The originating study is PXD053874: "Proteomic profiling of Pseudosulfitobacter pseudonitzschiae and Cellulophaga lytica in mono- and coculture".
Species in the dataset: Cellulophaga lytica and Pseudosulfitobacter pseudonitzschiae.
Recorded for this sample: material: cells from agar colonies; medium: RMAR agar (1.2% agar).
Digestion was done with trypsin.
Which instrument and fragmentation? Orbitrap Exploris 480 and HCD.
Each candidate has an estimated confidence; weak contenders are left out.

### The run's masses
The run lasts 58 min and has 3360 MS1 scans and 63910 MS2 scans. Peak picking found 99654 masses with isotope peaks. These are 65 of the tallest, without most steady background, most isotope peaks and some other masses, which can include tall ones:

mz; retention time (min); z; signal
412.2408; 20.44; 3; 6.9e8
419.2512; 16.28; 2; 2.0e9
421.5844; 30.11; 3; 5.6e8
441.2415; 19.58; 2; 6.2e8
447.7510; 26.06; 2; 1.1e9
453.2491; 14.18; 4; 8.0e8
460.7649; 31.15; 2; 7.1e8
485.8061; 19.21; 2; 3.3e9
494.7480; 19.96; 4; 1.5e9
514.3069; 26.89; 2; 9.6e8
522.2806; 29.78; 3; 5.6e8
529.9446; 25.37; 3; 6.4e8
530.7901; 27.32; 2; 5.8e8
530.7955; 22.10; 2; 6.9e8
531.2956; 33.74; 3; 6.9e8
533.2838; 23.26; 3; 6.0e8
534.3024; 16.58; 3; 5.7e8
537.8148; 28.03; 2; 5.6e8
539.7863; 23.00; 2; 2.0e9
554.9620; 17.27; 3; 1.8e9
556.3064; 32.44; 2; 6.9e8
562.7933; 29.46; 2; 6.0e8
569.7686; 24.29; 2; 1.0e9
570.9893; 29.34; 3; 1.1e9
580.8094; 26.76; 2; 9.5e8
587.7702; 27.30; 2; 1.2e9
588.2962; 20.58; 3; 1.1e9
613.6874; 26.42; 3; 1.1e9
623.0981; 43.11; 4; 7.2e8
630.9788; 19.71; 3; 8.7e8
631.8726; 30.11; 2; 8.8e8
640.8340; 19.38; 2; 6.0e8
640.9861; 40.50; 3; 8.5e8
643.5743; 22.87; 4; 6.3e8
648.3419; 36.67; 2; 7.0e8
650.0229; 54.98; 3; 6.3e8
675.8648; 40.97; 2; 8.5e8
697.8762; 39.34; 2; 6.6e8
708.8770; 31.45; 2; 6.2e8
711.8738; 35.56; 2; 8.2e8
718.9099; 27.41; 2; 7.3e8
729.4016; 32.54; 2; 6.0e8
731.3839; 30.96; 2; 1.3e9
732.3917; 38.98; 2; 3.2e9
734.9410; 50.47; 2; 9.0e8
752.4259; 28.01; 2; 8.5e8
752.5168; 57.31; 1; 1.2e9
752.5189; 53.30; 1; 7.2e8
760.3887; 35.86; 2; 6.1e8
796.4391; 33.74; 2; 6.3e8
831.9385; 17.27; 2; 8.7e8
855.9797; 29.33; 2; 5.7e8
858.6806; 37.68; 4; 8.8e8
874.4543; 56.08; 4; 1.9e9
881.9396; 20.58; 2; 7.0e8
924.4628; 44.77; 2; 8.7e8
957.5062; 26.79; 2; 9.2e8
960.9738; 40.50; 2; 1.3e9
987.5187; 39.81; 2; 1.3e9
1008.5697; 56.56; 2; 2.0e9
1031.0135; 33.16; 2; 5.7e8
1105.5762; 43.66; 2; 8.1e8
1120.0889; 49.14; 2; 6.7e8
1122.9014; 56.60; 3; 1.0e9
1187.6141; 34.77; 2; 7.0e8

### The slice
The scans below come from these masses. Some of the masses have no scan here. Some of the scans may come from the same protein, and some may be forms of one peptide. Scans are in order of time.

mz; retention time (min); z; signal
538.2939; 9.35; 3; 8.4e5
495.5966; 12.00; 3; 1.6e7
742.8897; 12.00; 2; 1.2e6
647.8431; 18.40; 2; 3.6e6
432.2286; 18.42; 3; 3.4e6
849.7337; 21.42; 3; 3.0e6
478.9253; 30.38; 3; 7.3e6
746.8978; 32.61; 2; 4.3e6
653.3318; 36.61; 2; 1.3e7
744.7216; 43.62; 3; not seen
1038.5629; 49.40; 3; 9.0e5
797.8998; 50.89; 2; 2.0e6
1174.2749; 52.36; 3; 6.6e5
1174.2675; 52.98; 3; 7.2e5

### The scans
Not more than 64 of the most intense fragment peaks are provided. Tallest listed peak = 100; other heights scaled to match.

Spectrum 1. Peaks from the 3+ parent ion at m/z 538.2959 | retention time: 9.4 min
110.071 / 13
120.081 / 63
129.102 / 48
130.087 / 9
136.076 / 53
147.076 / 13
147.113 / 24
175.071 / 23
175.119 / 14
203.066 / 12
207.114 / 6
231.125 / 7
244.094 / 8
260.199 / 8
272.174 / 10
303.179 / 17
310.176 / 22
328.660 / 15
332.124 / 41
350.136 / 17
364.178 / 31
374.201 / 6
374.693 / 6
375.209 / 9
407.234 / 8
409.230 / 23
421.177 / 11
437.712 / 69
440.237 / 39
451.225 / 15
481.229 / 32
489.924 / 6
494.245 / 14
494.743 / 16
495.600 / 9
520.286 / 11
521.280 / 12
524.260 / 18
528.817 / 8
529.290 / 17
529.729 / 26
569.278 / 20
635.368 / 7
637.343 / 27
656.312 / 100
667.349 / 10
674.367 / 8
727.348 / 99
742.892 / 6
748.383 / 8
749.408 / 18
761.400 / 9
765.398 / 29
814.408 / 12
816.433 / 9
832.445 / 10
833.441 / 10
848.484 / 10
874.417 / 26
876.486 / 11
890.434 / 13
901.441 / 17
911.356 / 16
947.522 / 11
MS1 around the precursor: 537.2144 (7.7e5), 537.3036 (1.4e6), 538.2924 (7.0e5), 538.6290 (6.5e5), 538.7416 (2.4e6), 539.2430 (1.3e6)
Marked peaks:
| m/z | ion |
|---|---|
| 175.119 | y1 |
| 272.174 | y2 |
| 409.230 | y3 |
| 524.260 | y4 |
| 637.343 | y5 |
| 765.398 | y6 |
| 674.367 | y12++ |
| 742.892 | y13++ |
| 495.600 | y13+++ |
| 635.368 | b6 |
| 749.408 | b7 |
| 375.209 | b7++ |
| 848.484 | b8 |
| 748.383 | y6-NH3 |
| 374.201 | y6-H2O++ |
| 374.693 | y6-NH3++ |
| 110.071 | immonium H |
Candidates:
  KHLANANVQIDHPR (high)
Another precursor seems to contribute: DSFASEHGAR/2 at m/z 538.74, with b2 203.066, y3 303.179, b3 350.136, b4 421.177, y4 440.237, y5 569.278, y6 656.312, y7 727.348, y8 874.417

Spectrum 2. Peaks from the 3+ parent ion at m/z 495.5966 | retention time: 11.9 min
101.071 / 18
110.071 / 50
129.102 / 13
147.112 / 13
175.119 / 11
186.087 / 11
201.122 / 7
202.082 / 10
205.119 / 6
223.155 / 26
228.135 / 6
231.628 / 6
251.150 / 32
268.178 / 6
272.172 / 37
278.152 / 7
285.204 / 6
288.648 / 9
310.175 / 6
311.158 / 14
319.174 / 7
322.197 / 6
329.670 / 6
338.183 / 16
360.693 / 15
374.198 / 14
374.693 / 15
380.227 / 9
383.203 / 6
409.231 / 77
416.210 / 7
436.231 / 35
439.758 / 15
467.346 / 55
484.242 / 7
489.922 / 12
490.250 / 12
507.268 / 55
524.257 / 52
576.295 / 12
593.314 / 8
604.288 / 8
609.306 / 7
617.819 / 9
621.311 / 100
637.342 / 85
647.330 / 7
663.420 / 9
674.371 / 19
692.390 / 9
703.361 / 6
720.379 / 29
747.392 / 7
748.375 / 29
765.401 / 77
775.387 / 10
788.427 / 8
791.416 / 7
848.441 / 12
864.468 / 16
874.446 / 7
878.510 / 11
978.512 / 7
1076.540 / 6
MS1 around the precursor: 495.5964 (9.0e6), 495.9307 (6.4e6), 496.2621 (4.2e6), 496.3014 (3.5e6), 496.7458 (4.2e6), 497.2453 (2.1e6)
Relative to scan 1, this peptide measures about 128.10 Da lighter. Recurring here: scan 1's y1, y2, y3, y4, y5 and y6. Shifted by that mass, divided by the ion's charge: that scan's b6 to 507.268 (b5 here), b7 to 621.311 (b6 here), b7++ to 311.158 (b6++ here), b8 to 720.379 (b7 here).
Marked peaks:
| m/z | ion |
|---|---|
| 175.119 | y1 |
| 272.172 | y2 |
| 409.231 | y3 |
| 205.119 | y3++ |
| 524.257 | y4 |
| 637.342 | y5 |
| 319.174 | y5++ |
| 765.401 | y6 |
| 383.203 | y6++ |
| 864.468 | y7 |
| 978.512 | y8 |
| 617.819 | y11++ |
| 251.150 | b2 |
| 436.231 | b4 |
| 507.268 | b5 |
| 621.311 | b6 |
| 311.158 | b6++ |
| 720.379 | b7 |
| 360.693 | b7++ |
| 848.441 | b8 |
| 1076.540 | b10 |
| 747.392 | y6-H2O |
| 748.375 | y6-NH3 |
| 374.198 | y6-H2O++ |
| 374.693 | y6-NH3++ |
| 609.306 | y11-NH3++ |
| 604.288 | b6-NH3 |
| 416.210 | b8-NH3++ |
| 223.155 | a2 |
| 593.314 | a6 |
| 489.922 | prec-NH3+++ |
| 186.087 | int AN |
| 228.135 | int VQ |
| 101.071 | immonium Q |
| 110.071 | immonium H |
Candidates:
  HLANANVQIDHPR (high)

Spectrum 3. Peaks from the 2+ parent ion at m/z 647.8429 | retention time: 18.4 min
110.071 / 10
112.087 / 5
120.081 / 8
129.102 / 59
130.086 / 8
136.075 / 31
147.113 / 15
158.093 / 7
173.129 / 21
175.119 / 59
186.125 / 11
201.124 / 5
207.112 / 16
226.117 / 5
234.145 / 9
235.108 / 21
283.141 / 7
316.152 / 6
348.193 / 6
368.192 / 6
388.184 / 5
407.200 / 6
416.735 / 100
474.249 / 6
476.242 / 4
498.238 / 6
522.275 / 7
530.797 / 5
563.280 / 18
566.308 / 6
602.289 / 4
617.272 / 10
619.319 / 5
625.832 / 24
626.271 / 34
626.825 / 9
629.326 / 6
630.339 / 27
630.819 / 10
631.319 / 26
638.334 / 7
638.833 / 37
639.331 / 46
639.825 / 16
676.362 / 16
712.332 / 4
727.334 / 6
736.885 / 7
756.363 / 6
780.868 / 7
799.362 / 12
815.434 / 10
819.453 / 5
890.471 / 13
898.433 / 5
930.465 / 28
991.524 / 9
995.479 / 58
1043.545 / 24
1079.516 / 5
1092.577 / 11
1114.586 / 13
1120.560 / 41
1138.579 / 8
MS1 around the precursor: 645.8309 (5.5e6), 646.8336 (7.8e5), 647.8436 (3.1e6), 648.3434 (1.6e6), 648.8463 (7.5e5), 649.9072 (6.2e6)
Marked peaks:
| m/z | ion |
|---|---|
| 175.119 | y1 |
| 476.242 | y4 |
| 563.280 | y5 |
| 676.362 | y6 |
| 416.735 | y7++ |
| 474.249 | y8++ |
| 530.797 | y9++ |
| 566.308 | y10++ |
| 235.108 | b2 |
| 348.193 | b3 |
| 619.319 | b5 |
| 890.471 | b8 |
| 991.524 | b9 |
| 1120.560 | b10 |
| 158.093 | y1-NH3 |
| 388.184 | y3-NH3 |
| 815.434 | y7-NH3 |
| 930.465 | y8-NH3 |
| 1043.545 | y9-NH3 |
| 522.275 | y9-NH3++ |
| 1114.586 | y10-NH3 |
| 602.289 | b5-NH3 |
| 207.112 | a2 |
| 638.833 | prec-H2O++ |
| 639.331 | prec-NH3++ |
| 173.129 | int IS-CO |
| 201.124 | int IS |
| 112.087 | immonium R-NH3 |
| 136.075 | immonium Y |
Candidates:
  YAIDRISATER (high)

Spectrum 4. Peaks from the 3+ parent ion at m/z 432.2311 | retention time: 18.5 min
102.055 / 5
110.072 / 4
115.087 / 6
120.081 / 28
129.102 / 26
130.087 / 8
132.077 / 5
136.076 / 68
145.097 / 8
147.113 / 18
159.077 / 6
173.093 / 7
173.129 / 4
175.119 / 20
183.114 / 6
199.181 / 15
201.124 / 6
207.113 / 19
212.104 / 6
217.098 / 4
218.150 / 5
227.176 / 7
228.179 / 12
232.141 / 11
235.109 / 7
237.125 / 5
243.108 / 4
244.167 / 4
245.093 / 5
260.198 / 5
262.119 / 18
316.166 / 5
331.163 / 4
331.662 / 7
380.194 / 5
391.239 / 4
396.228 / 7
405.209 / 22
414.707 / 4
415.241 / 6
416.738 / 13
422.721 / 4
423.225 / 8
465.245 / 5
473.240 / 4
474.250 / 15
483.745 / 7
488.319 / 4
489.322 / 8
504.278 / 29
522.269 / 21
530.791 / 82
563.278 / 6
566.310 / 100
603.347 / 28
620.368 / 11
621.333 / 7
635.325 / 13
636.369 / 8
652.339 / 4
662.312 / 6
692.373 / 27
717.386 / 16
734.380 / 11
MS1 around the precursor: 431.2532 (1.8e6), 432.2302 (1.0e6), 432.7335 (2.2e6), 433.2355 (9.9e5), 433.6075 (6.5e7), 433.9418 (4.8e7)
The same neutral mass as scan 3, at another charge and at about the same time. The peaks in common include scan 3's b2, y1, y5, y7++, y8++, y9++ and y10++.
Marked peaks:
| m/z | ion |
|---|---|
| 175.119 | y1 |
| 405.209 | y3 |
| 563.278 | y5 |
| 416.738 | y7++ |
| 474.250 | y8++ |
| 530.791 | y9++ |
| 566.310 | y10++ |
| 235.109 | b2 |
| 465.245 | y8-H2O++ |
| 217.098 | b2-H2O |
| 207.113 | a2 |
| 145.097 | int AT-CO |
| 159.077 | int SA |
| 173.093 | int AT |
| 173.129 | int IS-CO |
| 183.114 | int IS-H2O |
| 201.124 | int IS |
| 102.055 | immonium E |
| 136.076 | immonium Y |
Candidates:
  YAIDRISATER (high)

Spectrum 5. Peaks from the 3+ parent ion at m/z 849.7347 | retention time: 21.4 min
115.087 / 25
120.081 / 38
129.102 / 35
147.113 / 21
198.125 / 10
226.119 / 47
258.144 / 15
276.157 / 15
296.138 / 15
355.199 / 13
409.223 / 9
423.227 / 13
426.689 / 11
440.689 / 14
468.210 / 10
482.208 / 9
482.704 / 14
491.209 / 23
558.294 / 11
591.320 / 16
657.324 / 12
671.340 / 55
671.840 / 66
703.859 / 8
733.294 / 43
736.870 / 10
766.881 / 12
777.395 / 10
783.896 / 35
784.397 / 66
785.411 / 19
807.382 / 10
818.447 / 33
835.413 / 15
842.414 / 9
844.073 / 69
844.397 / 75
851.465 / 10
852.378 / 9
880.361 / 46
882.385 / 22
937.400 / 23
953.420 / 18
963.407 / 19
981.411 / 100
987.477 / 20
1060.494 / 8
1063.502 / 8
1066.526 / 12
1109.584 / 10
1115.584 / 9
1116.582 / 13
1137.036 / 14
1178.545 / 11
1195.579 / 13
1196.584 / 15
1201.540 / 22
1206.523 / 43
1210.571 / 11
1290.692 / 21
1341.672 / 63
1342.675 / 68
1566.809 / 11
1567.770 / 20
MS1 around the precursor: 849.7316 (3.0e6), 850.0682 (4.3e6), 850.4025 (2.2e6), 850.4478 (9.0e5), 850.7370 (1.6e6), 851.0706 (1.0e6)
Marked peaks: no ion series assigned
Candidates: no reliable match

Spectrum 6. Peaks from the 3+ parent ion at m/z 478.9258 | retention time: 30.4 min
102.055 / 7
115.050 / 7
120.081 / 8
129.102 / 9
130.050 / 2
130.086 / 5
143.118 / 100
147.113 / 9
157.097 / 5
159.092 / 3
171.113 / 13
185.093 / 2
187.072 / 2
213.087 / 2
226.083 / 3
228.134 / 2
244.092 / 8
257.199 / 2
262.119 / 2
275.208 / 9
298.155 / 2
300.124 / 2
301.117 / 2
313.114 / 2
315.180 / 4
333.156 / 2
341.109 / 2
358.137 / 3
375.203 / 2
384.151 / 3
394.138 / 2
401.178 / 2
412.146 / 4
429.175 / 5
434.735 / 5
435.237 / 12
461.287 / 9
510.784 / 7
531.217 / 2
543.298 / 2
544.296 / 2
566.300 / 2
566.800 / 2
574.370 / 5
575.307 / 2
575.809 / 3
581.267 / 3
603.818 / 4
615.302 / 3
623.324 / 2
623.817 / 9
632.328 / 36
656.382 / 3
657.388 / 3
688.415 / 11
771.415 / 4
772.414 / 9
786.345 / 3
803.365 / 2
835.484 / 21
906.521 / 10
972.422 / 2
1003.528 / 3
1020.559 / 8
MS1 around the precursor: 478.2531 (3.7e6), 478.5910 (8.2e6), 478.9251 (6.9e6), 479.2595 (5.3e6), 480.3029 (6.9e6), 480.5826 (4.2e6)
Marked peaks:
| m/z | ion |
|---|---|
| 147.113 | y1 |
| 275.208 | y2 |
| 461.287 | y3 |
| 574.370 | y4 |
| 688.415 | y5 |
| 835.484 | y6 |
| 906.521 | y7 |
| 1020.559 | y8 |
| 510.784 | y8++ |
| 575.307 | y9++ |
| 603.818 | y10++ |
| 632.328 | y11++ |
| 171.113 | b2 |
| 228.134 | b3 |
| 129.102 | y1-H2O |
| 130.086 | y1-NH3 |
| 257.199 | y2-H2O |
| 1003.528 | y8-NH3 |
| 566.300 | y9-H2O++ |
| 623.324 | y11-H2O++ |
| 623.817 | y11-NH3++ |
| 581.267 | b7-H2O |
| 143.118 | a2 |
| 115.050 | int GG |
| 187.072 | int GE |
| 226.083 | int EN-H2O |
| 244.092 | int EN |
| 262.119 | int FN |
| 301.117 | int GEN |
| 315.180 | int WK |
| 333.156 | int NAF |
| 358.137 | int GGEN |
| 375.203 | int FNL |
| 102.055 | immonium E |
| 120.081 | immonium F |
| 159.092 | immonium W |
| 566.800 | y9-H2O++ M+1 |
| 575.809 | y9++ M+1 |
Candidates:
  GIGGENAFNLWKK picked at isotope +1 (high)

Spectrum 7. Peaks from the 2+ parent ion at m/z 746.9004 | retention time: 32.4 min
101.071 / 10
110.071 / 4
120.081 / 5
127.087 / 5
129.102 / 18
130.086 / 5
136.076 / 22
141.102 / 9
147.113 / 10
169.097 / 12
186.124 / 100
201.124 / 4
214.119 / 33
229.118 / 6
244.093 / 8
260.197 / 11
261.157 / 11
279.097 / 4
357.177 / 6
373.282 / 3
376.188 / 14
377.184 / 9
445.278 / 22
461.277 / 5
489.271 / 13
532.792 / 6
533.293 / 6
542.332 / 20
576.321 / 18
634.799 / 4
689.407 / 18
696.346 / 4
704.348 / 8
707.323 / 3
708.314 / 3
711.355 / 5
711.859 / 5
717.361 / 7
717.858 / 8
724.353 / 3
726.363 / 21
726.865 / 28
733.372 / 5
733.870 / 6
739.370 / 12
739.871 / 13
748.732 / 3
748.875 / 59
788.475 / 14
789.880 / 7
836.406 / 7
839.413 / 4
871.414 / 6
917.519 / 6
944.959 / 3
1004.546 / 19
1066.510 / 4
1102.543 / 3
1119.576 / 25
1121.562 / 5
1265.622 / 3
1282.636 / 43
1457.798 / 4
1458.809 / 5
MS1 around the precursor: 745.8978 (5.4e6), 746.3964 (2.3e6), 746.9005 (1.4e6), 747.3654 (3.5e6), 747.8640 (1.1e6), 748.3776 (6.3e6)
Marked peaks: no ion series assigned
Candidates: unknown

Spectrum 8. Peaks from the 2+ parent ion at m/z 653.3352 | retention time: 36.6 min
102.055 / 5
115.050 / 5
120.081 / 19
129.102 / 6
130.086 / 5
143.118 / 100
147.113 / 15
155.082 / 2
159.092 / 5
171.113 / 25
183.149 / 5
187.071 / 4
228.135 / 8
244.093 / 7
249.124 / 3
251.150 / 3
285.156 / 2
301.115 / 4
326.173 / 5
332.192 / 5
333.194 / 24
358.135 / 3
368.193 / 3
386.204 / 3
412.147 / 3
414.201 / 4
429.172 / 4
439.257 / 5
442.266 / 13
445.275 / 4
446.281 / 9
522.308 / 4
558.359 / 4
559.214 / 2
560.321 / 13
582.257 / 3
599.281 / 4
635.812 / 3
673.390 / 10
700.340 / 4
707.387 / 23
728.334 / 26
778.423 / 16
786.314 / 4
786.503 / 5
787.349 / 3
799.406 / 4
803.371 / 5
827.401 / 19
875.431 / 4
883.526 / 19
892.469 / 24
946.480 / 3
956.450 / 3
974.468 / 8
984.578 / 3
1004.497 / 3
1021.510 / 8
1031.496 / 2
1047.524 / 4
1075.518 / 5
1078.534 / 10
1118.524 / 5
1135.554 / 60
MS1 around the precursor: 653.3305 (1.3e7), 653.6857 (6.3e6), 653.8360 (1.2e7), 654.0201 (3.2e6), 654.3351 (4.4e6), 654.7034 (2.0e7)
Marked peaks:
| m/z | ion |
|---|---|
| 147.113 | y1 |
| 333.194 | y2 |
| 446.281 | y3 |
| 560.321 | y4 |
| 707.387 | y5 |
| 778.423 | y6 |
| 892.469 | y7 |
| 1021.510 | y8 |
| 1078.534 | y9 |
| 1135.554 | y10 |
| 171.113 | b2 |
| 228.135 | b3 |
| 285.156 | b4 |
| 414.201 | b5 |
| 599.281 | b7 |
| 129.102 | y1-H2O |
| 130.086 | y1-NH3 |
| 875.431 | y7-NH3 |
| 1004.497 | y8-NH3 |
| 1118.524 | y10-NH3 |
| 582.257 | b7-NH3 |
| 728.334 | b8-H2O |
| 956.450 | b10-NH3 |
| 143.118 | a2 |
| 386.204 | a5 |
| 115.050 | int GG |
| 187.071 | int GE |
| 244.093 | int EN |
| 301.115 | int GEN |
| 358.135 | int GGEN |
| 102.055 | immonium E |
| 120.081 | immonium F |
| 159.092 | immonium W |
Candidates:
  GIGGENAFNLWK (high)

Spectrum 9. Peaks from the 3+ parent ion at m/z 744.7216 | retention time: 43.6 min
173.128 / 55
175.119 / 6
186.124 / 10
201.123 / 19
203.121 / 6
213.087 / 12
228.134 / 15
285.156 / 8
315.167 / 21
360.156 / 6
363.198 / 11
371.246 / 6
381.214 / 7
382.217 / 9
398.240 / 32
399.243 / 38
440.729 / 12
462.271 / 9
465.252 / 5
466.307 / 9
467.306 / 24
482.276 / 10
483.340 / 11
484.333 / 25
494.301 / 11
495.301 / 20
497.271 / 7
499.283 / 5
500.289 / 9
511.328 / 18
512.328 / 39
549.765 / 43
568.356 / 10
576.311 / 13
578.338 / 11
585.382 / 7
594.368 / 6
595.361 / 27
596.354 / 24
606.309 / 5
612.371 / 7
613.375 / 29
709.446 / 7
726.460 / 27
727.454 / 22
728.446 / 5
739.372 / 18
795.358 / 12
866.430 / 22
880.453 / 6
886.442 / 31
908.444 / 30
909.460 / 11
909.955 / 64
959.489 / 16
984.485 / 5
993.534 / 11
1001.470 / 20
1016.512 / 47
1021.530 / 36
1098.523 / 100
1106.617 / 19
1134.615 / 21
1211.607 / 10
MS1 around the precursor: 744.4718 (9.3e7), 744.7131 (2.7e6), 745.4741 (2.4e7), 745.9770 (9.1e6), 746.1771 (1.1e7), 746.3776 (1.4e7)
Marked peaks: no ion series assigned
Candidates: unassigned

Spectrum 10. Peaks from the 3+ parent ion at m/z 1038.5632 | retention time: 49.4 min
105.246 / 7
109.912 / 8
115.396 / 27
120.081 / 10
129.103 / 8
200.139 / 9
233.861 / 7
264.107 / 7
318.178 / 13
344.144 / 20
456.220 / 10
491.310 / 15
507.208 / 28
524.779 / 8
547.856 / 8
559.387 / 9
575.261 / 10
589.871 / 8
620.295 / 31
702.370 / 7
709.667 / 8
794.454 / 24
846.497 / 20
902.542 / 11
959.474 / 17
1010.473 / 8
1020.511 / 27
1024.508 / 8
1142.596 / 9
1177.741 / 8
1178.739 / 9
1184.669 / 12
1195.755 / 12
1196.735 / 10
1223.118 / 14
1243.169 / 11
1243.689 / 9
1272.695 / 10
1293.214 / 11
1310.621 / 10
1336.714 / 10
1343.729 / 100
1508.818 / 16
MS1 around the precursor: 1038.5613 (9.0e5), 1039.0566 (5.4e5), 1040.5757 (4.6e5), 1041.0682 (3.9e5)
Marked peaks: no ion series assigned
Candidates: no confident match

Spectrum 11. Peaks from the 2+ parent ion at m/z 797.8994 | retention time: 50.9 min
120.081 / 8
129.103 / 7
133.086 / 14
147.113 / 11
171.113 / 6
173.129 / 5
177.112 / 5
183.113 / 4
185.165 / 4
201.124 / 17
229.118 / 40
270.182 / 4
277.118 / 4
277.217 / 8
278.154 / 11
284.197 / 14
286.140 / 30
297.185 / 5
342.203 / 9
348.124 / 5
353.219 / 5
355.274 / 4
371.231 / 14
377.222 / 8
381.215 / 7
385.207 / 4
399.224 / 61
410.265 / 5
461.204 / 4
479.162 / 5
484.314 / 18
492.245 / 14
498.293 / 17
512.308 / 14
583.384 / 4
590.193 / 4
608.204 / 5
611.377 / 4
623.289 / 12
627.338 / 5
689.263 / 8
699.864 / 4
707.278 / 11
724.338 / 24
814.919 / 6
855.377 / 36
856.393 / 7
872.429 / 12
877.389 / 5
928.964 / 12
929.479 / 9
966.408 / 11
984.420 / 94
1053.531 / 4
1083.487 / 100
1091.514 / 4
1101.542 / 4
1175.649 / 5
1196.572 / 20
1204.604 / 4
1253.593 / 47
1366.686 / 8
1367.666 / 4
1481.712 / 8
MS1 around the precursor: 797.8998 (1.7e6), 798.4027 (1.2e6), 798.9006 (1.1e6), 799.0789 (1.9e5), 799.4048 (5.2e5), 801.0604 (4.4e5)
Marked peaks:
| m/z | ion |
|---|---|
| 147.113 | y1 |
| 278.154 | y2 |
| 377.222 | y3 |
| 492.245 | y4 |
| 623.289 | y5 |
| 724.338 | y6 |
| 855.377 | y7 |
| 984.420 | y8 |
| 1083.487 | y9 |
| 1196.572 | y10 |
| 1253.593 | y11 |
| 1366.686 | y12 |
| 1481.712 | y13 |
| 229.118 | b2 |
| 342.203 | b3 |
| 399.224 | b4 |
| 512.308 | b5 |
| 611.377 | b6 |
| 129.103 | y1-H2O |
| 966.408 | y8-H2O |
| 381.215 | b4-H2O |
| 201.124 | a2 |
| 371.231 | a4 |
| 484.314 | a5 |
| 583.384 | a6 |
| 171.113 | int LG |
| 270.182 | int GLV |
| 284.197 | int LGL |
| 286.140 | int DLG |
| 348.124 | int TMD |
| 461.204 | int VEMT |
| 479.162 | int MTMD |
Candidates:
  IDLGLVEMTMDVMK (high)

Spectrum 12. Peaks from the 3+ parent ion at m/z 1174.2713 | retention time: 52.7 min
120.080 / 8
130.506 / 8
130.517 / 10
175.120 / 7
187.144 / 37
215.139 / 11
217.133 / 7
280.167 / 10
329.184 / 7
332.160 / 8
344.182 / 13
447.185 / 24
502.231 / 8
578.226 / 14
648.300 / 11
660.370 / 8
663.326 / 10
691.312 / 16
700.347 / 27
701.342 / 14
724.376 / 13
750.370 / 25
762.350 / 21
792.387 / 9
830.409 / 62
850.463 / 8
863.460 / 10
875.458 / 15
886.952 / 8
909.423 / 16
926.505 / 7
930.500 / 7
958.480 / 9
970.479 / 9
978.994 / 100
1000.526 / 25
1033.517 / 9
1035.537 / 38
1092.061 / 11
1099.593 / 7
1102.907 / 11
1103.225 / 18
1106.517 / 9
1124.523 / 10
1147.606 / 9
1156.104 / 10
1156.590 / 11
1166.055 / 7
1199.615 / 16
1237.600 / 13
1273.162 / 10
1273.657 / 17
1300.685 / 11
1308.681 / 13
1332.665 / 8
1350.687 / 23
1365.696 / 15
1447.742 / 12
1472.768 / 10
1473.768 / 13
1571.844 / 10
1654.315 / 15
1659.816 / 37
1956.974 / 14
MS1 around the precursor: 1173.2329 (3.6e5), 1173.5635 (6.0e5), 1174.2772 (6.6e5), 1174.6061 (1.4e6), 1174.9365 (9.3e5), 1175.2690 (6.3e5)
Marked peaks:
| m/z | ion |
|---|---|
| 175.120 | y1 |
| 750.370 | y7 |
| 863.460 | y8 |
| 1000.526 | y9 |
| 1099.593 | y10 |
| 1447.742 | y13 |
| 724.376 | y13++ |
| 1659.816 | y15 |
| 830.409 | y15++ |
| 886.952 | y16++ |
| 1956.974 | y18 |
| 978.994 | y18++ |
| 1035.537 | y19++ |
| 1092.061 | y20++ |
| 1156.104 | y21++ |
| 1199.615 | y22++ |
| 1273.162 | y23++ |
| 1308.681 | y24++ |
| 215.139 | b2 |
| 970.479 | y18-NH3++ |
| 1147.606 | y21-NH3++ |
| 958.480 | b9-H2O |
| 187.144 | a2 |
| 329.184 | int SQI |
| 332.160 | int PFS |
| 447.185 | int PFSD |
| 578.226 | int PFSDM |
| 691.312 | int PFSDML |
| 120.080 | immonium F |
| 1273.657 | y23++ M+1 |
Candidates:
  TIPFSDMLAFSQILPSIPDGYQVHLSNSSTVR (high)

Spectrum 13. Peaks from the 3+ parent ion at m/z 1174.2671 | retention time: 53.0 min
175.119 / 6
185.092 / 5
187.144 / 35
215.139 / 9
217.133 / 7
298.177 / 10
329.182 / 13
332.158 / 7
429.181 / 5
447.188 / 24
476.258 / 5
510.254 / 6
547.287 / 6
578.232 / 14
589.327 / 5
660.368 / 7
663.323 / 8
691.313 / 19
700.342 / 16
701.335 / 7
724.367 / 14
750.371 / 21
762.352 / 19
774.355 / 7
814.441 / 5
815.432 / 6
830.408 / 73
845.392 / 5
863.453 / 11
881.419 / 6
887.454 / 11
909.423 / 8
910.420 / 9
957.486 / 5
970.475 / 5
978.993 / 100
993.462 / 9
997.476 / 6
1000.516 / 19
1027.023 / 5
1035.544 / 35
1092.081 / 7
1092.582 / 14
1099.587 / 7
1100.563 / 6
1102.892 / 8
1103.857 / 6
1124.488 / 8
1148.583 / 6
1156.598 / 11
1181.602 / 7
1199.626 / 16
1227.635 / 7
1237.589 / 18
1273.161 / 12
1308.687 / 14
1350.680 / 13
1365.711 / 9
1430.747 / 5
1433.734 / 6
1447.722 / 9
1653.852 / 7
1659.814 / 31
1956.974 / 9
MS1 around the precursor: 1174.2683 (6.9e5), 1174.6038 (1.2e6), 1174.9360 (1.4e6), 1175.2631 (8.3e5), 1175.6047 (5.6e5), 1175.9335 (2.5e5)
The same precursor as scan 12 and at about the same time. Shared peaks include scan 12's y15++, y18, y18++, y19++, y20++, y22++, y23++ and y24++.
Marked peaks:
| m/z | ion |
|---|---|
| 175.119 | y1 |
| 750.371 | y7 |
| 863.453 | y8 |
| 1000.516 | y9 |
| 1099.587 | y10 |
| 1227.635 | y11 |
| 1447.722 | y13 |
| 724.367 | y13++ |
| 1659.814 | y15 |
| 830.408 | y15++ |
| 1956.974 | y18 |
| 978.993 | y18++ |
| 1035.544 | y19++ |
| 1092.081 | y20++ |
| 1199.626 | y22++ |
| 1273.161 | y23++ |
| 1308.687 | y24++ |
| 1430.747 | y26++ |
| 1653.852 | y30++ |
| 1102.892 | y30+++ |
| 215.139 | b2 |
| 970.475 | y18-NH3++ |
| 1027.023 | y19-NH3++ |
| 774.355 | b7-H2O |
| 1433.734 | b13-H2O |
| 187.144 | a2 |
| 185.092 | int PS |
| 298.177 | int LPS |
| 329.182 | int SQI |
| 447.188 | int PFSD |
| 510.254 | int PSIPD |
| 578.232 | int PFSDM |
| 691.313 | int PFSDML |
| 1092.582 | y20++ M+1 |
Candidates:
  TIPFSDMLAFSQILPSIPDGYQVHLSNSSTVR (high)

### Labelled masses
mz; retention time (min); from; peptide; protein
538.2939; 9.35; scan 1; KHLANANVQIDHPR; Diaminobutyrate decarboxylase (F0RH23)
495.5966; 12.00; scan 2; HLANANVQIDHPR; Diaminobutyrate decarboxylase (F0RH23)
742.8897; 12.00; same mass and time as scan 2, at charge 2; HLANANVQIDHPR; Diaminobutyrate decarboxylase (F0RH23)
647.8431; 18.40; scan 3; YAIDRISATER; Diaminobutyrate decarboxylase (F0RH23)
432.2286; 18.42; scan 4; YAIDRISATER; Diaminobutyrate decarboxylase (F0RH23)
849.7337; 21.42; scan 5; no label; -
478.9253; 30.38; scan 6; GIGGENAFNLWKK picked at isotope +1; Diaminobutyrate decarboxylase (F0RH23)
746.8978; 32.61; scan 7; no label; -
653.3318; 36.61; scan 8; GIGGENAFNLWK; Diaminobutyrate decarboxylase (F0RH23)
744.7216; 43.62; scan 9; no label; -
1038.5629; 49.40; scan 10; no label; -
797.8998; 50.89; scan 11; IDLGLVEMTMDVMK; Diaminobutyrate decarboxylase (F0RH23)
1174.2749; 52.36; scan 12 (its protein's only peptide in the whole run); TIPFSDMLAFSQILPSIPDGYQVHLSNSSTVR; menD (rests on one peptide)
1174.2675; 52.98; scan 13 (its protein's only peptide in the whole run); TIPFSDMLAFSQILPSIPDGYQVHLSNSSTVR; menD (rests on one peptide)

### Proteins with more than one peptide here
- Scans 1, 2, 3, 4, 6, 8 and 11: 6 peptides of Diaminobutyrate decarboxylase (Celly_0226, F0RH23). These scans cover residues 4-28 and 51-76 of its 456 residues.